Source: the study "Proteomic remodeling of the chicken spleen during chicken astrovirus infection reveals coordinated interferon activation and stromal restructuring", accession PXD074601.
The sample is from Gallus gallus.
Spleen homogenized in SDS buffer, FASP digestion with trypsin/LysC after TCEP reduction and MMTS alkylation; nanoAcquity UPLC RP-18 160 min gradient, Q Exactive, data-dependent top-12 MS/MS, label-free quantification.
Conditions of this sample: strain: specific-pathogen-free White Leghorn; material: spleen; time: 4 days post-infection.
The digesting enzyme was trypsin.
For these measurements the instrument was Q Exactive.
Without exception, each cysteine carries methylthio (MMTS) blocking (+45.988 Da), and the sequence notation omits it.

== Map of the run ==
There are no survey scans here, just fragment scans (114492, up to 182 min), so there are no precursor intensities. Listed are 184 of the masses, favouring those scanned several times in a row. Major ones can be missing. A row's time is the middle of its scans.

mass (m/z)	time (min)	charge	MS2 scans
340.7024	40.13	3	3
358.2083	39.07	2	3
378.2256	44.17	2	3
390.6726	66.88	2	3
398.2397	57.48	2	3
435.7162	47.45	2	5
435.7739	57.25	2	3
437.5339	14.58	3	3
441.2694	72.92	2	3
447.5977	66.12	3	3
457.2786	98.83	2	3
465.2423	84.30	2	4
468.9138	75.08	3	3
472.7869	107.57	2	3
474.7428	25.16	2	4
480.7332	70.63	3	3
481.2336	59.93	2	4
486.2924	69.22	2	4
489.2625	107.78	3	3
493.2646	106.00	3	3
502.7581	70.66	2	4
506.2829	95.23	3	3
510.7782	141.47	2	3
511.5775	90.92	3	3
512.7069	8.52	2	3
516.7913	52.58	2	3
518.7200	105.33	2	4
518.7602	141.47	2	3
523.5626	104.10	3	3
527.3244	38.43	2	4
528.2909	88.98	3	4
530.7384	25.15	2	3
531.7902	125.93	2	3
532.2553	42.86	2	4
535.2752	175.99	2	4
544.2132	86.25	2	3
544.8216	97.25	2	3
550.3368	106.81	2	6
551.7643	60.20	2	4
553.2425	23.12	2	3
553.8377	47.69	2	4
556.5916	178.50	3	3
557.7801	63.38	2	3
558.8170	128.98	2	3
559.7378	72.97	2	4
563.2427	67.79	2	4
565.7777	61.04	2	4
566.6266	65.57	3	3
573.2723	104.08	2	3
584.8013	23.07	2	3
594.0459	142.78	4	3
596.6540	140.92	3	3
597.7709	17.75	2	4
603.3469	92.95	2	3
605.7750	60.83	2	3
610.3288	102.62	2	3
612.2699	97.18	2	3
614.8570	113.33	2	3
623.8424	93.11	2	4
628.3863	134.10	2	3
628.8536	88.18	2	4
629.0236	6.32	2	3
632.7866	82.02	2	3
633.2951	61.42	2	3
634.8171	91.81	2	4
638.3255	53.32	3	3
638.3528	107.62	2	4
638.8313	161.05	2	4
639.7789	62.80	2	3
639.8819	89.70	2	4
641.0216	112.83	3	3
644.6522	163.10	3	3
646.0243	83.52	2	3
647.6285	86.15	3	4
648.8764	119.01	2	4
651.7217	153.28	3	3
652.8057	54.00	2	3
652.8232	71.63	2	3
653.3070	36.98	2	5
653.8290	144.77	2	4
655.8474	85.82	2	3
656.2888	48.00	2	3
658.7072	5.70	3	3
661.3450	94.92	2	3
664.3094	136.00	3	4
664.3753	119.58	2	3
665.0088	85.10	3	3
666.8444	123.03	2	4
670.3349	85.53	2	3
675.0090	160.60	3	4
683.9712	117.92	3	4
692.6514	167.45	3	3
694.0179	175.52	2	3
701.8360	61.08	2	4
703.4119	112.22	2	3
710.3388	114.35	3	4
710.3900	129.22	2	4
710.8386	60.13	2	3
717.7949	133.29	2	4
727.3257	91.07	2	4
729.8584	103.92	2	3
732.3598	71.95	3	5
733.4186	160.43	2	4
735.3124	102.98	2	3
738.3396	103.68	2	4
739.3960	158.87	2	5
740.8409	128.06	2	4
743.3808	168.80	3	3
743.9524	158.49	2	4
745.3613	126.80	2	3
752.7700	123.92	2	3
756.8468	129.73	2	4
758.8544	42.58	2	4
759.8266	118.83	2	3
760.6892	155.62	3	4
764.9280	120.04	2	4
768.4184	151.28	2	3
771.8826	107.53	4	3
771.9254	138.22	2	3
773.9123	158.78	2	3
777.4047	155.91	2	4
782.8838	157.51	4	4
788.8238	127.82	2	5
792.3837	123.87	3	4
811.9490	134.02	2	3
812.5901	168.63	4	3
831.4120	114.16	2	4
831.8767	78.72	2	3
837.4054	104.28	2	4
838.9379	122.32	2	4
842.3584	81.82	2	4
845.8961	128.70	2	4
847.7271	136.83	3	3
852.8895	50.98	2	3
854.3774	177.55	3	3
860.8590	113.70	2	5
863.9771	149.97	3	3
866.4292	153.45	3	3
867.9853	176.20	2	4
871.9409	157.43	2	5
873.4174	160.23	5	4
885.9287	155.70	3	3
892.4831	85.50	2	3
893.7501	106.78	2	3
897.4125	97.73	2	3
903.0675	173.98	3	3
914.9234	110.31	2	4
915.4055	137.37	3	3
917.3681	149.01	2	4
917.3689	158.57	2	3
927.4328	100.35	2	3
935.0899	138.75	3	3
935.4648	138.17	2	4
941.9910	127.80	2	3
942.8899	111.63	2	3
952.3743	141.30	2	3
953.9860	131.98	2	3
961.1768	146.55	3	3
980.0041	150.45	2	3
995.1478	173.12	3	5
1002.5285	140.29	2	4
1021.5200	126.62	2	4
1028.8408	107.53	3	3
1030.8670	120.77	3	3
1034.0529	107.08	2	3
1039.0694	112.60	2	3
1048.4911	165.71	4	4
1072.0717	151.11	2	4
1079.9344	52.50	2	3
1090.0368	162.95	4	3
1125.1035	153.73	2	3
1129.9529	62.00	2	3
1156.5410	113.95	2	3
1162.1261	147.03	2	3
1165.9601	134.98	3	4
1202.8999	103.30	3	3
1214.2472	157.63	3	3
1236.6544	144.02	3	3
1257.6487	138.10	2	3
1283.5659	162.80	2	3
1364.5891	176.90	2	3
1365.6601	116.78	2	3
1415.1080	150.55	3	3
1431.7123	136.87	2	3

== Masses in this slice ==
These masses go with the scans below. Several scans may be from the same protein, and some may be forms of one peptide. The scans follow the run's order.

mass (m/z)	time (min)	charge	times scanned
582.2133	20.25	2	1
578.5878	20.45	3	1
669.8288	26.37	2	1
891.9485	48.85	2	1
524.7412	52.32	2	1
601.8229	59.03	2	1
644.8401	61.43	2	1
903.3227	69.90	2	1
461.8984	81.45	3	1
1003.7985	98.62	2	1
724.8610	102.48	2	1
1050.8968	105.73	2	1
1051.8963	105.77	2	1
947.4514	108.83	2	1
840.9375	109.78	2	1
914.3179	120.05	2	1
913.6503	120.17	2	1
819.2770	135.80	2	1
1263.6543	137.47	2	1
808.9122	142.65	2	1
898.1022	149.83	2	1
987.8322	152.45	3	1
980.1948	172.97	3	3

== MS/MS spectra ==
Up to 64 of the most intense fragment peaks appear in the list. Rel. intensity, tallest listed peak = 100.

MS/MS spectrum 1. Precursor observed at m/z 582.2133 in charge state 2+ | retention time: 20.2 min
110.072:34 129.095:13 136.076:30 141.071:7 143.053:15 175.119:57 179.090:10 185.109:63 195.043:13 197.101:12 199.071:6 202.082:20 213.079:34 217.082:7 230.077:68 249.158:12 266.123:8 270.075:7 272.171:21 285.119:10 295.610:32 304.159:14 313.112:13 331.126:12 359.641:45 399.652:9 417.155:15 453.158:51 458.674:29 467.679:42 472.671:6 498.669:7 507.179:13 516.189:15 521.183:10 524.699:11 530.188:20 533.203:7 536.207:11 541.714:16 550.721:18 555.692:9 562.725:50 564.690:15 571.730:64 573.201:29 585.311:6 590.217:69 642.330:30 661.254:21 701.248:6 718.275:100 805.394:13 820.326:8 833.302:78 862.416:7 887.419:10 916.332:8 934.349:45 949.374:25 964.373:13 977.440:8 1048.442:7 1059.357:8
Labelled peaks:
  175.12 y1
  304.16 y2
  453.16 y3
  590.22 y4
  661.25 y5
  718.28 y6
  359.64 y6^2
  833.30 y7
  417.16 y7^2
  934.35 y8
  467.68 y8^2
  524.70 y9^2
  230.08 b2
  331.13 b3
  701.25 y6-17
  916.33 y8-18
  458.67 y8-18^2
  516.19 y9-17^2
  313.11 b3-18
  202.08 a2
  199.07 TD-18 internal
  217.08 TD internal
  266.12 GAH internal
  110.07 immonium H
Top hit: DNTDGAHCER
Confidence in the match: 99%
From: Laminin subunit gamma 1 (LAMC1, A0A8V0YHZ7)

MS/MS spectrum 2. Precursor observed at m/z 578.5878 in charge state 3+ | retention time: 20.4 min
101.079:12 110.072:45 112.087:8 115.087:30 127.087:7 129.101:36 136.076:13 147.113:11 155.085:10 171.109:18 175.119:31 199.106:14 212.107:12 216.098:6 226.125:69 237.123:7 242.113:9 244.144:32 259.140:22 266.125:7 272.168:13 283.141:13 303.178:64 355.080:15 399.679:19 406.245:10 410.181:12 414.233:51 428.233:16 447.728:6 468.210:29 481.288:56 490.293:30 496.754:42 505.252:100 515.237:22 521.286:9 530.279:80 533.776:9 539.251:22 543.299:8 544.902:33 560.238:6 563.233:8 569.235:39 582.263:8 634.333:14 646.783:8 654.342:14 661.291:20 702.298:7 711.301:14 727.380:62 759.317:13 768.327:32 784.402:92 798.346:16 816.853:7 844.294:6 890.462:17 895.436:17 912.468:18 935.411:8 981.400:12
Labelled peaks:
  175.12 y1
  303.18 y2
  661.29 y5
  798.35 y6
  399.68 y6^2
  935.41 y7
  468.21 y7^2
  582.26 y9^2
  646.78 y10^2
  711.30 y11^2
  768.33 y12^2
  816.85 y13^2
  544.90 y13^3
  199.11 b2
  702.30 y11-18^2
  759.32 y12-18^2
  171.11 a2
  110.07 immonium H
  112.09 immonium R-17
Top hit: TPNEEIDHHNEDQR
Confidence in the match: 99%
From: Dedicator of cytokinesis 7 (DOCK7, A0A8V0ZYC9)

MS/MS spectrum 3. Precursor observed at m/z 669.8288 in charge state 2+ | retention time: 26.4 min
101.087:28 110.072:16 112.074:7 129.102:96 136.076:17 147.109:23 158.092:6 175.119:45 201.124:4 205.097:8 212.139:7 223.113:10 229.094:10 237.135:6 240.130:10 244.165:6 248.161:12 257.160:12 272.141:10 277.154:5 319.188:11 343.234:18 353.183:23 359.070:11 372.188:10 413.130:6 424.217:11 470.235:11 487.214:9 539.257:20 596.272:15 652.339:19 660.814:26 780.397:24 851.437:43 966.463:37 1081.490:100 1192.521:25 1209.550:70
Labelled peaks:
  175.12 y1
  539.26 y4
  780.40 y6
  851.44 y7
  966.46 y8
  1081.49 y9
  1209.55 y10
  257.16 b2
  372.19 b3
  487.21 b4
  158.09 y1-17
  1192.52 y10-17
  596.27 y10-18^2
  660.81 p-17^2
  136.08 immonium Y
Top hit: KQDDAIQSYNR with an M+1 precursor
Confidence in the match: 98%
From: Laminin subunit gamma 1 (LAMC1, A0A8V0YHZ7)

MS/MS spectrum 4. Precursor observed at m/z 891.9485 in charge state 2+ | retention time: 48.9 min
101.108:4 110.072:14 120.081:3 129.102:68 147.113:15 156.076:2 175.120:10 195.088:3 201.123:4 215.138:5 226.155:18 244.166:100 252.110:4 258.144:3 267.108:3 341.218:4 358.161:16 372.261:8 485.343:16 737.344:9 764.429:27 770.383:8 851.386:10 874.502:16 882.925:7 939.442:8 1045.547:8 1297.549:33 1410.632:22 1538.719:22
Labelled peaks:
  147.11 y1
  244.17 y2
  372.26 y3
  485.34 y4
  1045.55 y9
  770.38 y13^2
  358.16 b3
  737.34 b6
  851.39 b7
  1297.55 b11
  1410.63 b12
  1538.72 b13
  129.10 y1-18
  226.16 y2-18
  215.14 a2
  882.93 p-17^2
  252.11 HN internal
  267.11 EH internal
  101.11 immonium K
  110.07 immonium H
Top hit: IEDLEHNTTEDLKPK with an M+1 precursor
Confidence in the match: 99%
From: LRR binding FLII interacting protein 1 (LRRFIP1, A0A8V0YDF0)

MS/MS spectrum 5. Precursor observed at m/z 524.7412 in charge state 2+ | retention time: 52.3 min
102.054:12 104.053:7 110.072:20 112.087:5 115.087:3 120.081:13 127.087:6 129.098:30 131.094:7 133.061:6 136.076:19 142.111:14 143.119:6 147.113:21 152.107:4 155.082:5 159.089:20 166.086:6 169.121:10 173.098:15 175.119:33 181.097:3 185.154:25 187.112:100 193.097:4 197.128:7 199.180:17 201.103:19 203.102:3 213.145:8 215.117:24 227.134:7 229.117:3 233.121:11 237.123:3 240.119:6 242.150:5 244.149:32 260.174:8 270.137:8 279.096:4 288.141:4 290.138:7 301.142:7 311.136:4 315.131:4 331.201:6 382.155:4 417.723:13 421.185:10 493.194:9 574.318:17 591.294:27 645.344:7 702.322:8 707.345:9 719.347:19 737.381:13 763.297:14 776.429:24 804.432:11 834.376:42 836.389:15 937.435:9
Labelled peaks:
  175.12 y1
  421.19 y3
  591.29 y5
  719.35 y6
  834.38 y7
  702.32 y6-17
  104.05 immonium M
  112.09 immonium R-17
Top hit: DVDQGLMDR
Confidence in the match: 90%
From: Laminin subunit gamma 1 (LAMC1, A0A8V0YHZ7)

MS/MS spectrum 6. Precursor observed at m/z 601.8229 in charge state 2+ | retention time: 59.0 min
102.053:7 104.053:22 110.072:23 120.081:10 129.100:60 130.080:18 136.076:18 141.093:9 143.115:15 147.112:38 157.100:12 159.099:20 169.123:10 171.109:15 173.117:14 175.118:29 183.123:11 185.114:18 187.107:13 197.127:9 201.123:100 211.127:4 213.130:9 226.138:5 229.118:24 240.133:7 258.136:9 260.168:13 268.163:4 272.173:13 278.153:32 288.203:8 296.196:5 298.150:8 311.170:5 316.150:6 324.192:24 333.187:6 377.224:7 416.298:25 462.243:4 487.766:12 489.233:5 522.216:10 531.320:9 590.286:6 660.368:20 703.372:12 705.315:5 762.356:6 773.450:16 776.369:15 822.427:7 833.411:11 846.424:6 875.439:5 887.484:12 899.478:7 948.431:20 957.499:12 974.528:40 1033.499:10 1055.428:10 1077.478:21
Labelled peaks:
  147.11 y1
  416.30 y3
  531.32 y4
  660.37 y5
  773.45 y6
  887.48 y7
  974.53 y8
  487.77 y8^2
  229.12 b2
  316.15 b3
  957.50 y8-17
  201.12 a2
Top hit: DISNLEDIRK
Confidence in the match: 99%
From: Laminin subunit gamma 1 (LAMC1, A0A8V0YHZ7)

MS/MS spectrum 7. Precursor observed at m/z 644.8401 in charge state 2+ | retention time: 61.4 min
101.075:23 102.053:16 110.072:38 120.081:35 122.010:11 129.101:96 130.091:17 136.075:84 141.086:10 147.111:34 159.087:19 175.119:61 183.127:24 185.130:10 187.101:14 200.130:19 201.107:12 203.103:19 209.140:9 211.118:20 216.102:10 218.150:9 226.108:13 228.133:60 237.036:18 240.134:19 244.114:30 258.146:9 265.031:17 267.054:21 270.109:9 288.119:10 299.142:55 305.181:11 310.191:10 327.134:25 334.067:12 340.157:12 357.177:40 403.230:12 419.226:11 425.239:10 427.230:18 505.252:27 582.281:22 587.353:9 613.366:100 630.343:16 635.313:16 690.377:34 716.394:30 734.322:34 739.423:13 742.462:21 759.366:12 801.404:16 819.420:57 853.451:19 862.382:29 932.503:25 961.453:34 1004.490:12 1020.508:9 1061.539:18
Labelled peaks:
  147.11 y1
  218.15 y2
  305.18 y3
  419.23 y4
  690.38 y7
  819.42 y8
  932.50 y9
  1061.54 y10
  228.13 b2
  357.18 b3
  129.10 y1-18
  801.40 y8-18
  582.28 b5-17
  270.11 EGT-18 internal
  288.12 EGT internal
  102.05 immonium E
Top hit: LNEIEGTLNSAK
Confidence in the match: 99%
From: Laminin subunit gamma 1 (LAMC1, A0A8V0YHZ7)

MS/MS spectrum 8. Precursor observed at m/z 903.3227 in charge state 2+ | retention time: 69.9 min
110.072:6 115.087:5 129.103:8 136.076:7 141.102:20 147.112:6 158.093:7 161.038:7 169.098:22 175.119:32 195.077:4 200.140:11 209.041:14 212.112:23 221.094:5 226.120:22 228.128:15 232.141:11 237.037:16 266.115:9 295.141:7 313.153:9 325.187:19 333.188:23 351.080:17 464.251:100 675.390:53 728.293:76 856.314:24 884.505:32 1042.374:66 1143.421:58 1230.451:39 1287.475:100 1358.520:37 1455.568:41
Labelled peaks:
  175.12 y1
  232.14 y2
  333.19 y3
  856.31 y7
  1042.37 y9
  1143.42 y10
  1230.45 y11
  1287.48 y12
  1358.52 y13
  1455.57 y14
  728.29 y14^2
  237.04 b2
  351.08 b3
  158.09 y1-17
  209.04 a2
  141.10 PA-28 internal
  169.10 PA internal
  226.12 PAG internal
  313.15 PAGS internal
Top hit: SCNPAGSTGECNMETGR
Confidence in the match: 99%
From: Laminin subunit gamma 1 (LAMC1, A0A8V0YHZ7)

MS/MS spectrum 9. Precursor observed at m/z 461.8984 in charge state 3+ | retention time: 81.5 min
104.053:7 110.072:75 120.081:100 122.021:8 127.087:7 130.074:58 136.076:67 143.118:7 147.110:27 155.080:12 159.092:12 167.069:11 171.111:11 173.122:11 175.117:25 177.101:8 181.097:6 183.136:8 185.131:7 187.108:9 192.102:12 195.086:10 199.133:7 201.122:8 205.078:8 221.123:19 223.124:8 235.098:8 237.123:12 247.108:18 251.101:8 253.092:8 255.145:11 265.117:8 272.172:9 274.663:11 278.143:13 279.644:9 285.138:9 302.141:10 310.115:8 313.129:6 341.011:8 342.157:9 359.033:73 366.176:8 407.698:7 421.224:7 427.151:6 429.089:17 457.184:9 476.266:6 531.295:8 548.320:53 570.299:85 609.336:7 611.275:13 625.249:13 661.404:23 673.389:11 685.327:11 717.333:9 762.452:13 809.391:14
Labelled peaks:
  175.12 y1
  272.17 y2
  237.12 y4^2
  570.30 y5
  685.33 y6
  155.08 b2
  407.70 b7^2
  255.15 y2-17
  127.09 a2
  366.18 HLD internal
  110.07 immonium H
  120.08 immonium F
Top hit: PGFFHLDPSNPR
Confidence in the match: 99%
From: Laminin subunit gamma 1 (LAMC1, A0A8V0YHZ7)

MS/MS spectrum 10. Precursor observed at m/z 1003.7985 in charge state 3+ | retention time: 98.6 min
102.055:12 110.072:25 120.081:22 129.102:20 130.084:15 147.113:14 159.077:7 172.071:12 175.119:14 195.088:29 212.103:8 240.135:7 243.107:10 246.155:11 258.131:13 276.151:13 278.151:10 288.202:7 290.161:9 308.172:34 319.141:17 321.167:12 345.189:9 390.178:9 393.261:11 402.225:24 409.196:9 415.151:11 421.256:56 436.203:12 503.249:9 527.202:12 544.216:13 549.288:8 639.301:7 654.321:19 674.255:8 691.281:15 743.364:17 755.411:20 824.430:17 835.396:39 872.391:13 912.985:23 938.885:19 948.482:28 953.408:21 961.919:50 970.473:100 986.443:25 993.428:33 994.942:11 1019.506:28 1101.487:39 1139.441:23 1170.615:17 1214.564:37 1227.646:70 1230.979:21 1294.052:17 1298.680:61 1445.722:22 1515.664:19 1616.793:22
Labelled peaks:
  147.11 y1
  436.20 y4
  549.29 y5
  743.36 y7
  986.44 y9
  1101.49 y10
  1214.56 y11
  1515.66 y14
  994.94 y19^2
  1294.05 y25^2
  195.09 b2
  308.17 b3
  421.26 b4
  835.40 b8
  948.48 b9
  1019.51 b10
  129.10 y1-18
  130.08 y1-17
  290.16 b3-18
  409.20 b8-18^2
  393.26 a4
  102.06 immonium E
  110.07 immonium H
Top hit: HGIIPDSDIATN[+0.9840]GEASDVLDNEGHLDSSK with an M+2 precursor
Confidence in the match: 90%
From: LRR binding FLII interacting protein 1 (LRRFIP1, A0A8V0YDF0)

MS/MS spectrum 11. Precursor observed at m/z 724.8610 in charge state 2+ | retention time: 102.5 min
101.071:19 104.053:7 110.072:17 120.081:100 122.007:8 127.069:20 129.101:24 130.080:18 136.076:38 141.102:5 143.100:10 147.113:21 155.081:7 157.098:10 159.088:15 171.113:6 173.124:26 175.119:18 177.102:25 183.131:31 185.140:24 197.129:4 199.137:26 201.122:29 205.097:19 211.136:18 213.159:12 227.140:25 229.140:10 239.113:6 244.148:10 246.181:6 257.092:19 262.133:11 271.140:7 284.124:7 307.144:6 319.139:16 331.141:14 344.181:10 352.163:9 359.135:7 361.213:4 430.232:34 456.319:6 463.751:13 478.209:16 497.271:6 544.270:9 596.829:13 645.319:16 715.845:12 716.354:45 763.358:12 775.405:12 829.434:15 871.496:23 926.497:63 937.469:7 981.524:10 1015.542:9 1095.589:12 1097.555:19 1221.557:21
Labelled peaks:
  147.11 y1
  430.23 y4
  544.27 y5
  645.32 y6
  716.35 y7
  829.43 y8
  926.50 y9
  463.75 y9^2
  1097.56 y11
  205.10 b2
  352.16 b3
  129.10 y1-18
  177.10 a2
  715.85 p-18^2
  284.12 PAD internal
  319.14 FGN internal
  497.27 PLATN internal
  120.08 immonium F
Top hit: GFFGNPLATNPADK
Confidence in the match: 99%
From: Laminin subunit gamma 1 (LAMC1, A0A8V0YHZ7)

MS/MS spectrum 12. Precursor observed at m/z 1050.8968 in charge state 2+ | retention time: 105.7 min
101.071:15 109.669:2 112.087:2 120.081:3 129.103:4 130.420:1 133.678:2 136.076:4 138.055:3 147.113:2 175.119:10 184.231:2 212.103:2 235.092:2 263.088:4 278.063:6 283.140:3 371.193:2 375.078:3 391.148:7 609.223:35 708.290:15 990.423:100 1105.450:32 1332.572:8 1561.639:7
Labelled peaks:
  175.12 y1
  609.22 y5
  708.29 y6
  990.42 y9
  1105.45 y10
  1332.57 y12
  1561.64 y14
  263.09 b2
  391.15 b3
  235.09 a2
  212.10 PN internal
  278.06 CQ internal
  283.14 PNA internal
  101.07 immonium Q
  112.09 immonium R-17
Top hit: LCQCNDNIDPNAVGNCNR
Confidence in the match: 99%
From: Laminin subunit gamma 1 (LAMC1, A0A8V0YHZ7)

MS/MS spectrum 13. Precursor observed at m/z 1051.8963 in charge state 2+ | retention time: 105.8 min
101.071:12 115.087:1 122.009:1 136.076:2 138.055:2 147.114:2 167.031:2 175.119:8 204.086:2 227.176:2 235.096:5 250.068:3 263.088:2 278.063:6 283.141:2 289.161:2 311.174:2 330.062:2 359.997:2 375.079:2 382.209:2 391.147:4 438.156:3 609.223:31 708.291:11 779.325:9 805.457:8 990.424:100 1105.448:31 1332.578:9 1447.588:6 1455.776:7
Labelled peaks:
  175.12 y1
  289.16 y2
  438.16 y3
  609.22 y5
  708.29 y6
  779.33 y7
  990.42 y9
  1105.45 y10
  1332.58 y12
  1447.59 y13
  263.09 b2
  391.15 b3
  235.10 a2
  250.07 CQ-28 internal
  278.06 CQ internal
  283.14 PNA internal
  382.21 PNAV internal
  101.07 immonium Q
Top hit: LCQCNDNIDPNAVGNCNR with an M+2 precursor
Confidence in the match: 95%
From: Laminin subunit gamma 1 (LAMC1, A0A8V0YHZ7)

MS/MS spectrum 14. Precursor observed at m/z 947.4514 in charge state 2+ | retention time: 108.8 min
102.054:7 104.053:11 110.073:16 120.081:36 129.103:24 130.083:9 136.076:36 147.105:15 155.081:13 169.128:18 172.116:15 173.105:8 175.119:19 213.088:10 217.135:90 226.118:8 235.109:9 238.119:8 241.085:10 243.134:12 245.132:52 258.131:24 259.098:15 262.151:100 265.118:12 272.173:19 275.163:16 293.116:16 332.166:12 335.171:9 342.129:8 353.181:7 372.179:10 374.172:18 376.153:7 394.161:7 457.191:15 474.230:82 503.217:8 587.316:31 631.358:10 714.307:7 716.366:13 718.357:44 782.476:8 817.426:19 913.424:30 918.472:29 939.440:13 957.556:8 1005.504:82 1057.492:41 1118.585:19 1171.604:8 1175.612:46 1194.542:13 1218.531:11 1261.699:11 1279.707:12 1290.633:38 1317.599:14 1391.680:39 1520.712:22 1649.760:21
Labelled peaks:
  175.12 y1
  262.15 y2
  474.23 y4
  587.32 y5
  718.36 y6
  817.43 y7
  918.47 y8
  1005.50 y9
  1118.59 y10
  1175.61 y11
  1290.63 y12
  1391.68 y13
  1520.71 y14
  1649.76 y15
  245.13 b2
  374.17 b3
  503.22 b4
  217.14 a2
  213.09 PD internal
  243.13 IE internal
  332.17 TVM internal
  372.18 IEE internal
  102.05 immonium E
  104.05 immonium M
Top hit: MIEETDGLSTVMLPDSR
Confidence in the match: 99%
From: LRR binding FLII interacting protein 1 (LRRFIP1, A0A8V0YDF0)
Another precursor seems to contribute: YETAFFQEPYLEEHPEDQGNIER [z=3] - b3 394.16, y6 716.37, y9 1057.49, y10 1194.54

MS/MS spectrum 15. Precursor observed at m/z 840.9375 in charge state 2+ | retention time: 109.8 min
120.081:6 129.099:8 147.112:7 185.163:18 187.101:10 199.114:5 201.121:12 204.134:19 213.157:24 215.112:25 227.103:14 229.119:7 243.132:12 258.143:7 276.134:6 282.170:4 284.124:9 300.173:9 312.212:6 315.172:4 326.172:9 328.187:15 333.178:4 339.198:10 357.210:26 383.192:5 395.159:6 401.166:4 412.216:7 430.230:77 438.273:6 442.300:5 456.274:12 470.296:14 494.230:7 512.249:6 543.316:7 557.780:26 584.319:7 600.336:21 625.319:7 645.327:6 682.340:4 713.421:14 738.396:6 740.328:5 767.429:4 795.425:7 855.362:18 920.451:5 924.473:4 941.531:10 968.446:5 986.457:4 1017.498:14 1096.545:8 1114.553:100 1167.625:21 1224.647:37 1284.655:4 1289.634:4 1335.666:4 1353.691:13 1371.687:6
Labelled peaks:
  147.11 y1
  438.27 y3
  795.43 y6
  924.47 y7
  243.13 b2
  1114.55 b10
  557.78 b10^2
  1371.69 b12
  1096.55 b10-18
  1353.69 b12-18
  357.21 LKD internal
Top hit: ELKDSLAEVEEKYK
Confidence in the match: 65%
Also possible: EIKDSLAEVEEKYK [30%]
Leucine and isoleucine cannot be told apart here.
From: LRR binding FLII interacting protein 1 (LRRFIP1, A0A8V0YDF0)

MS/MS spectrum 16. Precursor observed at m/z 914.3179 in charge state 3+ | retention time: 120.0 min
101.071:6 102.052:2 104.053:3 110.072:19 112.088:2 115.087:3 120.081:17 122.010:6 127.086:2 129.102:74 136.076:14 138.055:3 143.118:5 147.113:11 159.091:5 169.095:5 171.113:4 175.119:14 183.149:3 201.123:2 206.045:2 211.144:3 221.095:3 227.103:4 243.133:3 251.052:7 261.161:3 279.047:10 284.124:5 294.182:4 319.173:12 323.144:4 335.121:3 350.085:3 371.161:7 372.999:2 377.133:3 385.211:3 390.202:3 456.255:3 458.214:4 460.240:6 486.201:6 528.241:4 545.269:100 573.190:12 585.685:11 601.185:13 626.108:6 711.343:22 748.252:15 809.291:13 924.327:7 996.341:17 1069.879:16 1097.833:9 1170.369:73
Labelled peaks:
  175.12 y1
  319.17 y3
  545.27 y5
  809.29 y7
  924.33 y8
  1170.37 y10
  585.69 y10^2
  996.34 y18^2
  1069.88 y19^2
  279.05 b2
  350.09 b3
  601.19 b5
  748.25 b6
  1097.83 b19^2
  528.24 y5-17
  122.01 a1
  251.05 a2
  573.19 a5
  227.10 PE internal
  284.12 GPE internal
  323.14 ANH internal
  335.12 GCK internal
  626.11 PCDCD internal
  110.07 immonium H
  112.09 immonium R-17
  120.08 immonium F
Top hit: CEANHFGFGPEGCKPCDCDPEGSR with an M+2 precursor
Confidence in the match: 90%
From: Laminin subunit gamma 1 (LAMC1, A0A8V0YHZ7)

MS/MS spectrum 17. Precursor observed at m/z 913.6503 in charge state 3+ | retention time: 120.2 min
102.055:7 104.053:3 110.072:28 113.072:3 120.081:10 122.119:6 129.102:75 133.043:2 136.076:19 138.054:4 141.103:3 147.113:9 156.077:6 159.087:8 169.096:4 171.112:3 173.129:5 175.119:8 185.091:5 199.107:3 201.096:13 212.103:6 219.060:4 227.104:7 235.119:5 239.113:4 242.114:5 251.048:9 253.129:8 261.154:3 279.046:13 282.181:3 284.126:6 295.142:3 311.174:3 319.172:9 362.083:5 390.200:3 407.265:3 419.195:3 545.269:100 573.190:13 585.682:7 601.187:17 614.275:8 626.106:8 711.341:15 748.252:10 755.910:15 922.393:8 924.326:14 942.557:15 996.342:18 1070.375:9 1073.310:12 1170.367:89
Labelled peaks:
  175.12 y1
  319.17 y3
  545.27 y5
  924.33 y8
  1073.31 y9
  1170.37 y10
  585.68 y10^2
  996.34 y18^2
  279.05 b2
  601.19 b5
  748.25 b6
  251.05 a2
  573.19 a5
  199.11 PE-28 internal
  227.10 PE internal
  284.13 GPE internal
  362.08 PCD internal
  626.11 PCDCD internal
  102.06 immonium E
  110.07 immonium H
  120.08 immonium F
Top hit: CEANHFGFGPEGCKPCDCDPEGSR
Confidence in the match: 90%
From: Laminin subunit gamma 1 (LAMC1, A0A8V0YHZ7)

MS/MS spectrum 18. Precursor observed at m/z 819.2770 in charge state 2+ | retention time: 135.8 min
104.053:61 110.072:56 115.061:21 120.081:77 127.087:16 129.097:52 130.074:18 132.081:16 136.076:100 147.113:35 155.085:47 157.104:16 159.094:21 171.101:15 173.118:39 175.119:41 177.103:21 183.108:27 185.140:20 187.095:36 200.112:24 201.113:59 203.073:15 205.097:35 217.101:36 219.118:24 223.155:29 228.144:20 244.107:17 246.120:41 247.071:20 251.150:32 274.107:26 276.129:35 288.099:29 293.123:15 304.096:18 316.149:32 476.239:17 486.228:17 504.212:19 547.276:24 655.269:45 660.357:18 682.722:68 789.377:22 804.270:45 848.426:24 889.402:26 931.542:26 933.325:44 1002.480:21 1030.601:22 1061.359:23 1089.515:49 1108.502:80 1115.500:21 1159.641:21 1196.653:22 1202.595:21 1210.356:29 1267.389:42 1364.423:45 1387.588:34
Labelled peaks:
  175.12 y1
  655.27 y5
  804.27 y6
  933.33 y7
  1061.36 y8
  1210.36 y9
  1267.39 y10
  1364.42 y11
  682.72 y11^2
  246.12 a2
  136.08 immonium Y
  159.09 immonium W
Top hit: SWPGCQECPACYR
Confidence in the match: 99%
From: Laminin subunit gamma 1 (LAMC1, A0A8V0YHZ7)

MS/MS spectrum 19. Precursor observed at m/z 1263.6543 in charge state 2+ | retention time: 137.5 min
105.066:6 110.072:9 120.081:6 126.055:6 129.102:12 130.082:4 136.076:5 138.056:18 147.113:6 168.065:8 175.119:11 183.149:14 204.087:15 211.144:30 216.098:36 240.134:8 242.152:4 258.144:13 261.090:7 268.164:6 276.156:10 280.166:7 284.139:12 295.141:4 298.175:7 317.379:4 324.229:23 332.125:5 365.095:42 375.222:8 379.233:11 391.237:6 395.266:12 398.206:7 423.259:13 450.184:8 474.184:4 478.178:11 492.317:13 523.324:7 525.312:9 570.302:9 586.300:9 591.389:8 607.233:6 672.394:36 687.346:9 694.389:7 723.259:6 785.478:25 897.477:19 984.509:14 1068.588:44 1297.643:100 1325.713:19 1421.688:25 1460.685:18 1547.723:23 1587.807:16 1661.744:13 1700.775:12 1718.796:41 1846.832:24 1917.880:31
Labelled peaks:
  175.12 y1
  586.30 y4
  687.35 y5
  897.48 y7
  984.51 y8
  1297.64 y11
  1460.69 y12
  1547.72 y13
  1661.74 y14
  1718.80 y15
  1846.83 y16
  1917.88 y17
  1700.78 y15-18
  268.16 b3-18
  591.39 b6-18
  280.17 SPL-18 internal
  298.18 SPL internal
  324.23 PLI internal
  395.27 PLIA internal
  523.32 PLIAQ internal
  120.08 immonium F
  136.08 immonium Y
Top hit: VSVPLIAQGNSYPSESPLTYTFR
Confidence in the match: 90%
From: Laminin subunit gamma 1 (LAMC1, A0A8V0YHZ7)

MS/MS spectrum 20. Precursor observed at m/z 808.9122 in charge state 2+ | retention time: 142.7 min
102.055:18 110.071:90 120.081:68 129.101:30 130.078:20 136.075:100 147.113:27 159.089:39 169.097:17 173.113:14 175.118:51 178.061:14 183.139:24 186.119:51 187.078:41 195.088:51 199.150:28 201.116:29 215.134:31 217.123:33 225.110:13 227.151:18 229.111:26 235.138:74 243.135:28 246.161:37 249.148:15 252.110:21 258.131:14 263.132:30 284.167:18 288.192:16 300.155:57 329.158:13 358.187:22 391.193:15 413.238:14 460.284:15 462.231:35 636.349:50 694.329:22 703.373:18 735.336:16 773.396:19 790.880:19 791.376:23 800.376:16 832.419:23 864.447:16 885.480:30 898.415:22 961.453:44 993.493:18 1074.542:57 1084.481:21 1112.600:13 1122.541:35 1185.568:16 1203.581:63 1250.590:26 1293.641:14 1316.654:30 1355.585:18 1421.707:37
Labelled peaks:
  175.12 y1
  391.19 y3
  462.23 y4
  703.37 y6
  832.42 y7
  961.45 y8
  1074.54 y9
  1203.58 y10
  1316.65 y11
  300.16 b3
  413.24 b4
  1185.57 y10-18
  102.06 immonium E
Top hit: DALLELEEQLAESR with an M+1 precursor
Confidence in the match: 99%
From: LRR binding FLII interacting protein 1 (LRRFIP1, A0A8V0YDF0)

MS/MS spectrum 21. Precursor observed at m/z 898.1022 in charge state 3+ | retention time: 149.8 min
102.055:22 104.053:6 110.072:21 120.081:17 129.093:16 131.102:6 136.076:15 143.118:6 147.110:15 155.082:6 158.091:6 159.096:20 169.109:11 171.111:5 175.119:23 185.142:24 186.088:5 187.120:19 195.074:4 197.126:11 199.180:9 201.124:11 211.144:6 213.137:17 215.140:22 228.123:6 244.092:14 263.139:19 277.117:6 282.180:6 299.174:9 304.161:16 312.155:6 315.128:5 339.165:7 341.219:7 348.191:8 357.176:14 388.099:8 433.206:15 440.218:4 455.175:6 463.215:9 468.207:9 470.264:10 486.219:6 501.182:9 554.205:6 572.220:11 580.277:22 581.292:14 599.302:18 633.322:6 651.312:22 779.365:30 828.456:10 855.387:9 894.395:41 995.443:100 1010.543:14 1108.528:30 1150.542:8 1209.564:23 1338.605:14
Labelled peaks:
  175.12 y1
  304.16 y2
  433.21 y3
  580.28 y4
  651.31 y5
  779.37 y6
  894.40 y7
  995.44 y8
  1108.53 y9
  1209.56 y10
  1338.61 y11
  486.22 b4
  599.30 b5
  1010.54 b9
  158.09 y1-17
  468.21 b4-18
  581.29 b5-18
  102.06 a1
  215.14 a2
  143.12 LG-28 internal
  171.11 LG internal
  186.09 AN internal
  244.09 EN internal
  277.12 FE internal
  299.17 IAN internal
  315.13 DQA internal
  339.17 LEN-18 internal
  341.22 NLI internal
  357.18 LEN internal
  470.26 LENL internal
  120.08 immonium F
Top hit: ELENLIANLGTGEETITDQAFEER
Confidence in the match: 98%
From: Laminin subunit gamma 1 (LAMC1, A0A8V0YHZ7)

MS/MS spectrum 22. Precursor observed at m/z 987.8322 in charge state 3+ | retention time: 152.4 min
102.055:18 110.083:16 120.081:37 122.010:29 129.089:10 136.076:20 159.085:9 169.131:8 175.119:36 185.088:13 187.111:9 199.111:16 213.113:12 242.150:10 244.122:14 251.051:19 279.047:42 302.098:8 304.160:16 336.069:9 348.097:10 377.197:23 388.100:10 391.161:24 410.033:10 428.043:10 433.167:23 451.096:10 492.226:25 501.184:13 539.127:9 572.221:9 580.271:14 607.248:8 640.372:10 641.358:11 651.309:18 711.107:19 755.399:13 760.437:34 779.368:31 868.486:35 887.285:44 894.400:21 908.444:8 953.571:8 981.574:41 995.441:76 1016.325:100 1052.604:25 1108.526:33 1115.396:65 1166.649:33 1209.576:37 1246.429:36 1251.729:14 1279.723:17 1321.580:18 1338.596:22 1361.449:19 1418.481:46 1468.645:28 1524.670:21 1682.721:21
Compared with scan 21, the neutral mass is about 269.19 Da heavier. The peaks in common include scan 21's y4, y5, y6, y7, y8, y9, y10 and y11. Shifted by that mass: that scan's b4 to 755.40 (b6 here), b5 to 868.49 (b7 here), b9 to 1279.72 (b11 here).
Labelled peaks:
  175.12 y1
  304.16 y2
  580.27 y4
  651.31 y5
  779.37 y6
  894.40 y7
  995.44 y8
  1108.53 y9
  1209.58 y10
  1338.60 y11
  1524.67 y13
  1682.72 y15
  641.36 b5
  755.40 b6
  868.49 b7
  981.57 b8
  1052.60 b9
  1166.65 b10
  1279.72 b11
  640.37 b11^2
  1321.58 y11-17
  953.57 a8
  102.06 immonium E
  120.08 immonium F
Top hit: LRELENLIANLGTGEETITDQAFEER
Confidence in the match: 99%
From: Laminin subunit gamma 1 (LAMC1, A0A8V0YHZ7)
Another precursor seems to contribute: ECCEGDMVECMDDMAR [z=2] - b2 279.05, y3 377.20, b3 428.04, y4 492.23, y5 607.25, y7 887.29, y8 1016.33, y9 1115.40, y10 1246.43, y12 1418.48

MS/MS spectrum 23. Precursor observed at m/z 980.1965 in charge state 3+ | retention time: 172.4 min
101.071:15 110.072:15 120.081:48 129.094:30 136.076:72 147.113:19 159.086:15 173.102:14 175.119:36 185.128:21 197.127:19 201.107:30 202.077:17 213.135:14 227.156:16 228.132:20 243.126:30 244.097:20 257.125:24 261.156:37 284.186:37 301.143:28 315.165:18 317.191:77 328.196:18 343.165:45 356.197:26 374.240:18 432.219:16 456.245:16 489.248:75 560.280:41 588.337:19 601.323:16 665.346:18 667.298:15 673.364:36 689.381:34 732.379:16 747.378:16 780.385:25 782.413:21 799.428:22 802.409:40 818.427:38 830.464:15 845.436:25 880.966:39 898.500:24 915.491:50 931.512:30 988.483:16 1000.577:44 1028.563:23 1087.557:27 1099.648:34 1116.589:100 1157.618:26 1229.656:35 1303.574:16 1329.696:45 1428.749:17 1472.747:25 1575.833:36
Labelled peaks:
  147.11 y1
  261.16 y2
  374.24 y3
  588.34 y5
  689.38 y6
  818.43 y7
  931.51 y8
  1116.59 y10
  1229.66 y11
  1472.75 y13
  799.43 b8
  898.50 b9
  782.41 b8-17
  315.17 NSL internal
  456.25 INDL internal
  101.07 immonium Q
Top hit: NSVNSLLAVINDLLDQLGQLETVDLNK
Confidence in the match: 90%
From: Laminin subunit gamma 1 (LAMC1, A0A8V0YHZ7)

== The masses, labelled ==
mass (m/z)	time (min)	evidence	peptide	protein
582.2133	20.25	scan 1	DNTDGAHCER	LAMC1
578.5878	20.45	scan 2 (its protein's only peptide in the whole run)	TPNEEIDHHNEDQR	DOCK7 (rests on one peptide)
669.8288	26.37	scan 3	KQDDAIQSYNR with an M+1 precursor	LAMC1
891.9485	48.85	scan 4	IEDLEHNTTEDLKPK with an M+1 precursor	LRRFIP1
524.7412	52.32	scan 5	DVDQGLMDR	LAMC1
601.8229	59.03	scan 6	DISNLEDIRK	LAMC1
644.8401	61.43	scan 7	LNEIEGTLNSAK	LAMC1
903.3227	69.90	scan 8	SCNPAGSTGECNMETGR	LAMC1
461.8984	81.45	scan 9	PGFFHLDPSNPR	LAMC1
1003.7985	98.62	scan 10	HGIIPDSDIATN[+0.9840]GEASDVLDNEGHLDSSK with an M+2 precursor	LRRFIP1
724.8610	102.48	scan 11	GFFGNPLATNPADK	LAMC1
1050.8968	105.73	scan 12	LCQCNDNIDPNAVGNCNR	LAMC1
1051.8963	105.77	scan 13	LCQCNDNIDPNAVGNCNR with an M+2 precursor	LAMC1
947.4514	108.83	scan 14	MIEETDGLSTVMLPDSR	LRRFIP1
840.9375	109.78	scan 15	ELKDSLAEVEEKYK (I or L uncertain)	LRRFIP1
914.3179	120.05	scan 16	CEANHFGFGPEGCKPCDCDPEGSR with an M+2 precursor	LAMC1
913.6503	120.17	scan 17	CEANHFGFGPEGCKPCDCDPEGSR	LAMC1
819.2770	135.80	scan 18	SWPGCQECPACYR	LAMC1
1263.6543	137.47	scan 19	VSVPLIAQGNSYPSESPLTYTFR	LAMC1
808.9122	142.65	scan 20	DALLELEEQLAESR with an M+1 precursor	LRRFIP1
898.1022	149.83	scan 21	ELENLIANLGTGEETITDQAFEER	LAMC1
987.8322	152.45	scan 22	LRELENLIANLGTGEETITDQAFEER	LAMC1
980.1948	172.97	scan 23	NSVNSLLAVINDLLDQLGQLETVDLNK	LAMC1

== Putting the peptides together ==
- Scans 1, 3, 5, 6, 7, 8, 9, 11, 12, 13, 16, 17, 18, 19, 21, 22 and 23: 15 peptides of Laminin subunit gamma 1 (LAMC1, A0A8V0YHZ7). These scans cover residues 366-375, 440-456, 473-484, 598-620, 821-838, 861-874, 962-985, 1018-1030, 1043-1068, 1088-1096, 1502-1540, 1561-1571 and 1579-1588 of its 1603 residues.
- Scans 4, 10, 14, 15 and 20: 5 peptides of LRR binding FLII interacting protein 1 (LRRFIP1, A0A8V0YDF0). These scans cover residues 285-298, 323-336, 377-405, 475-491 and 841-855 of its 1118 residues.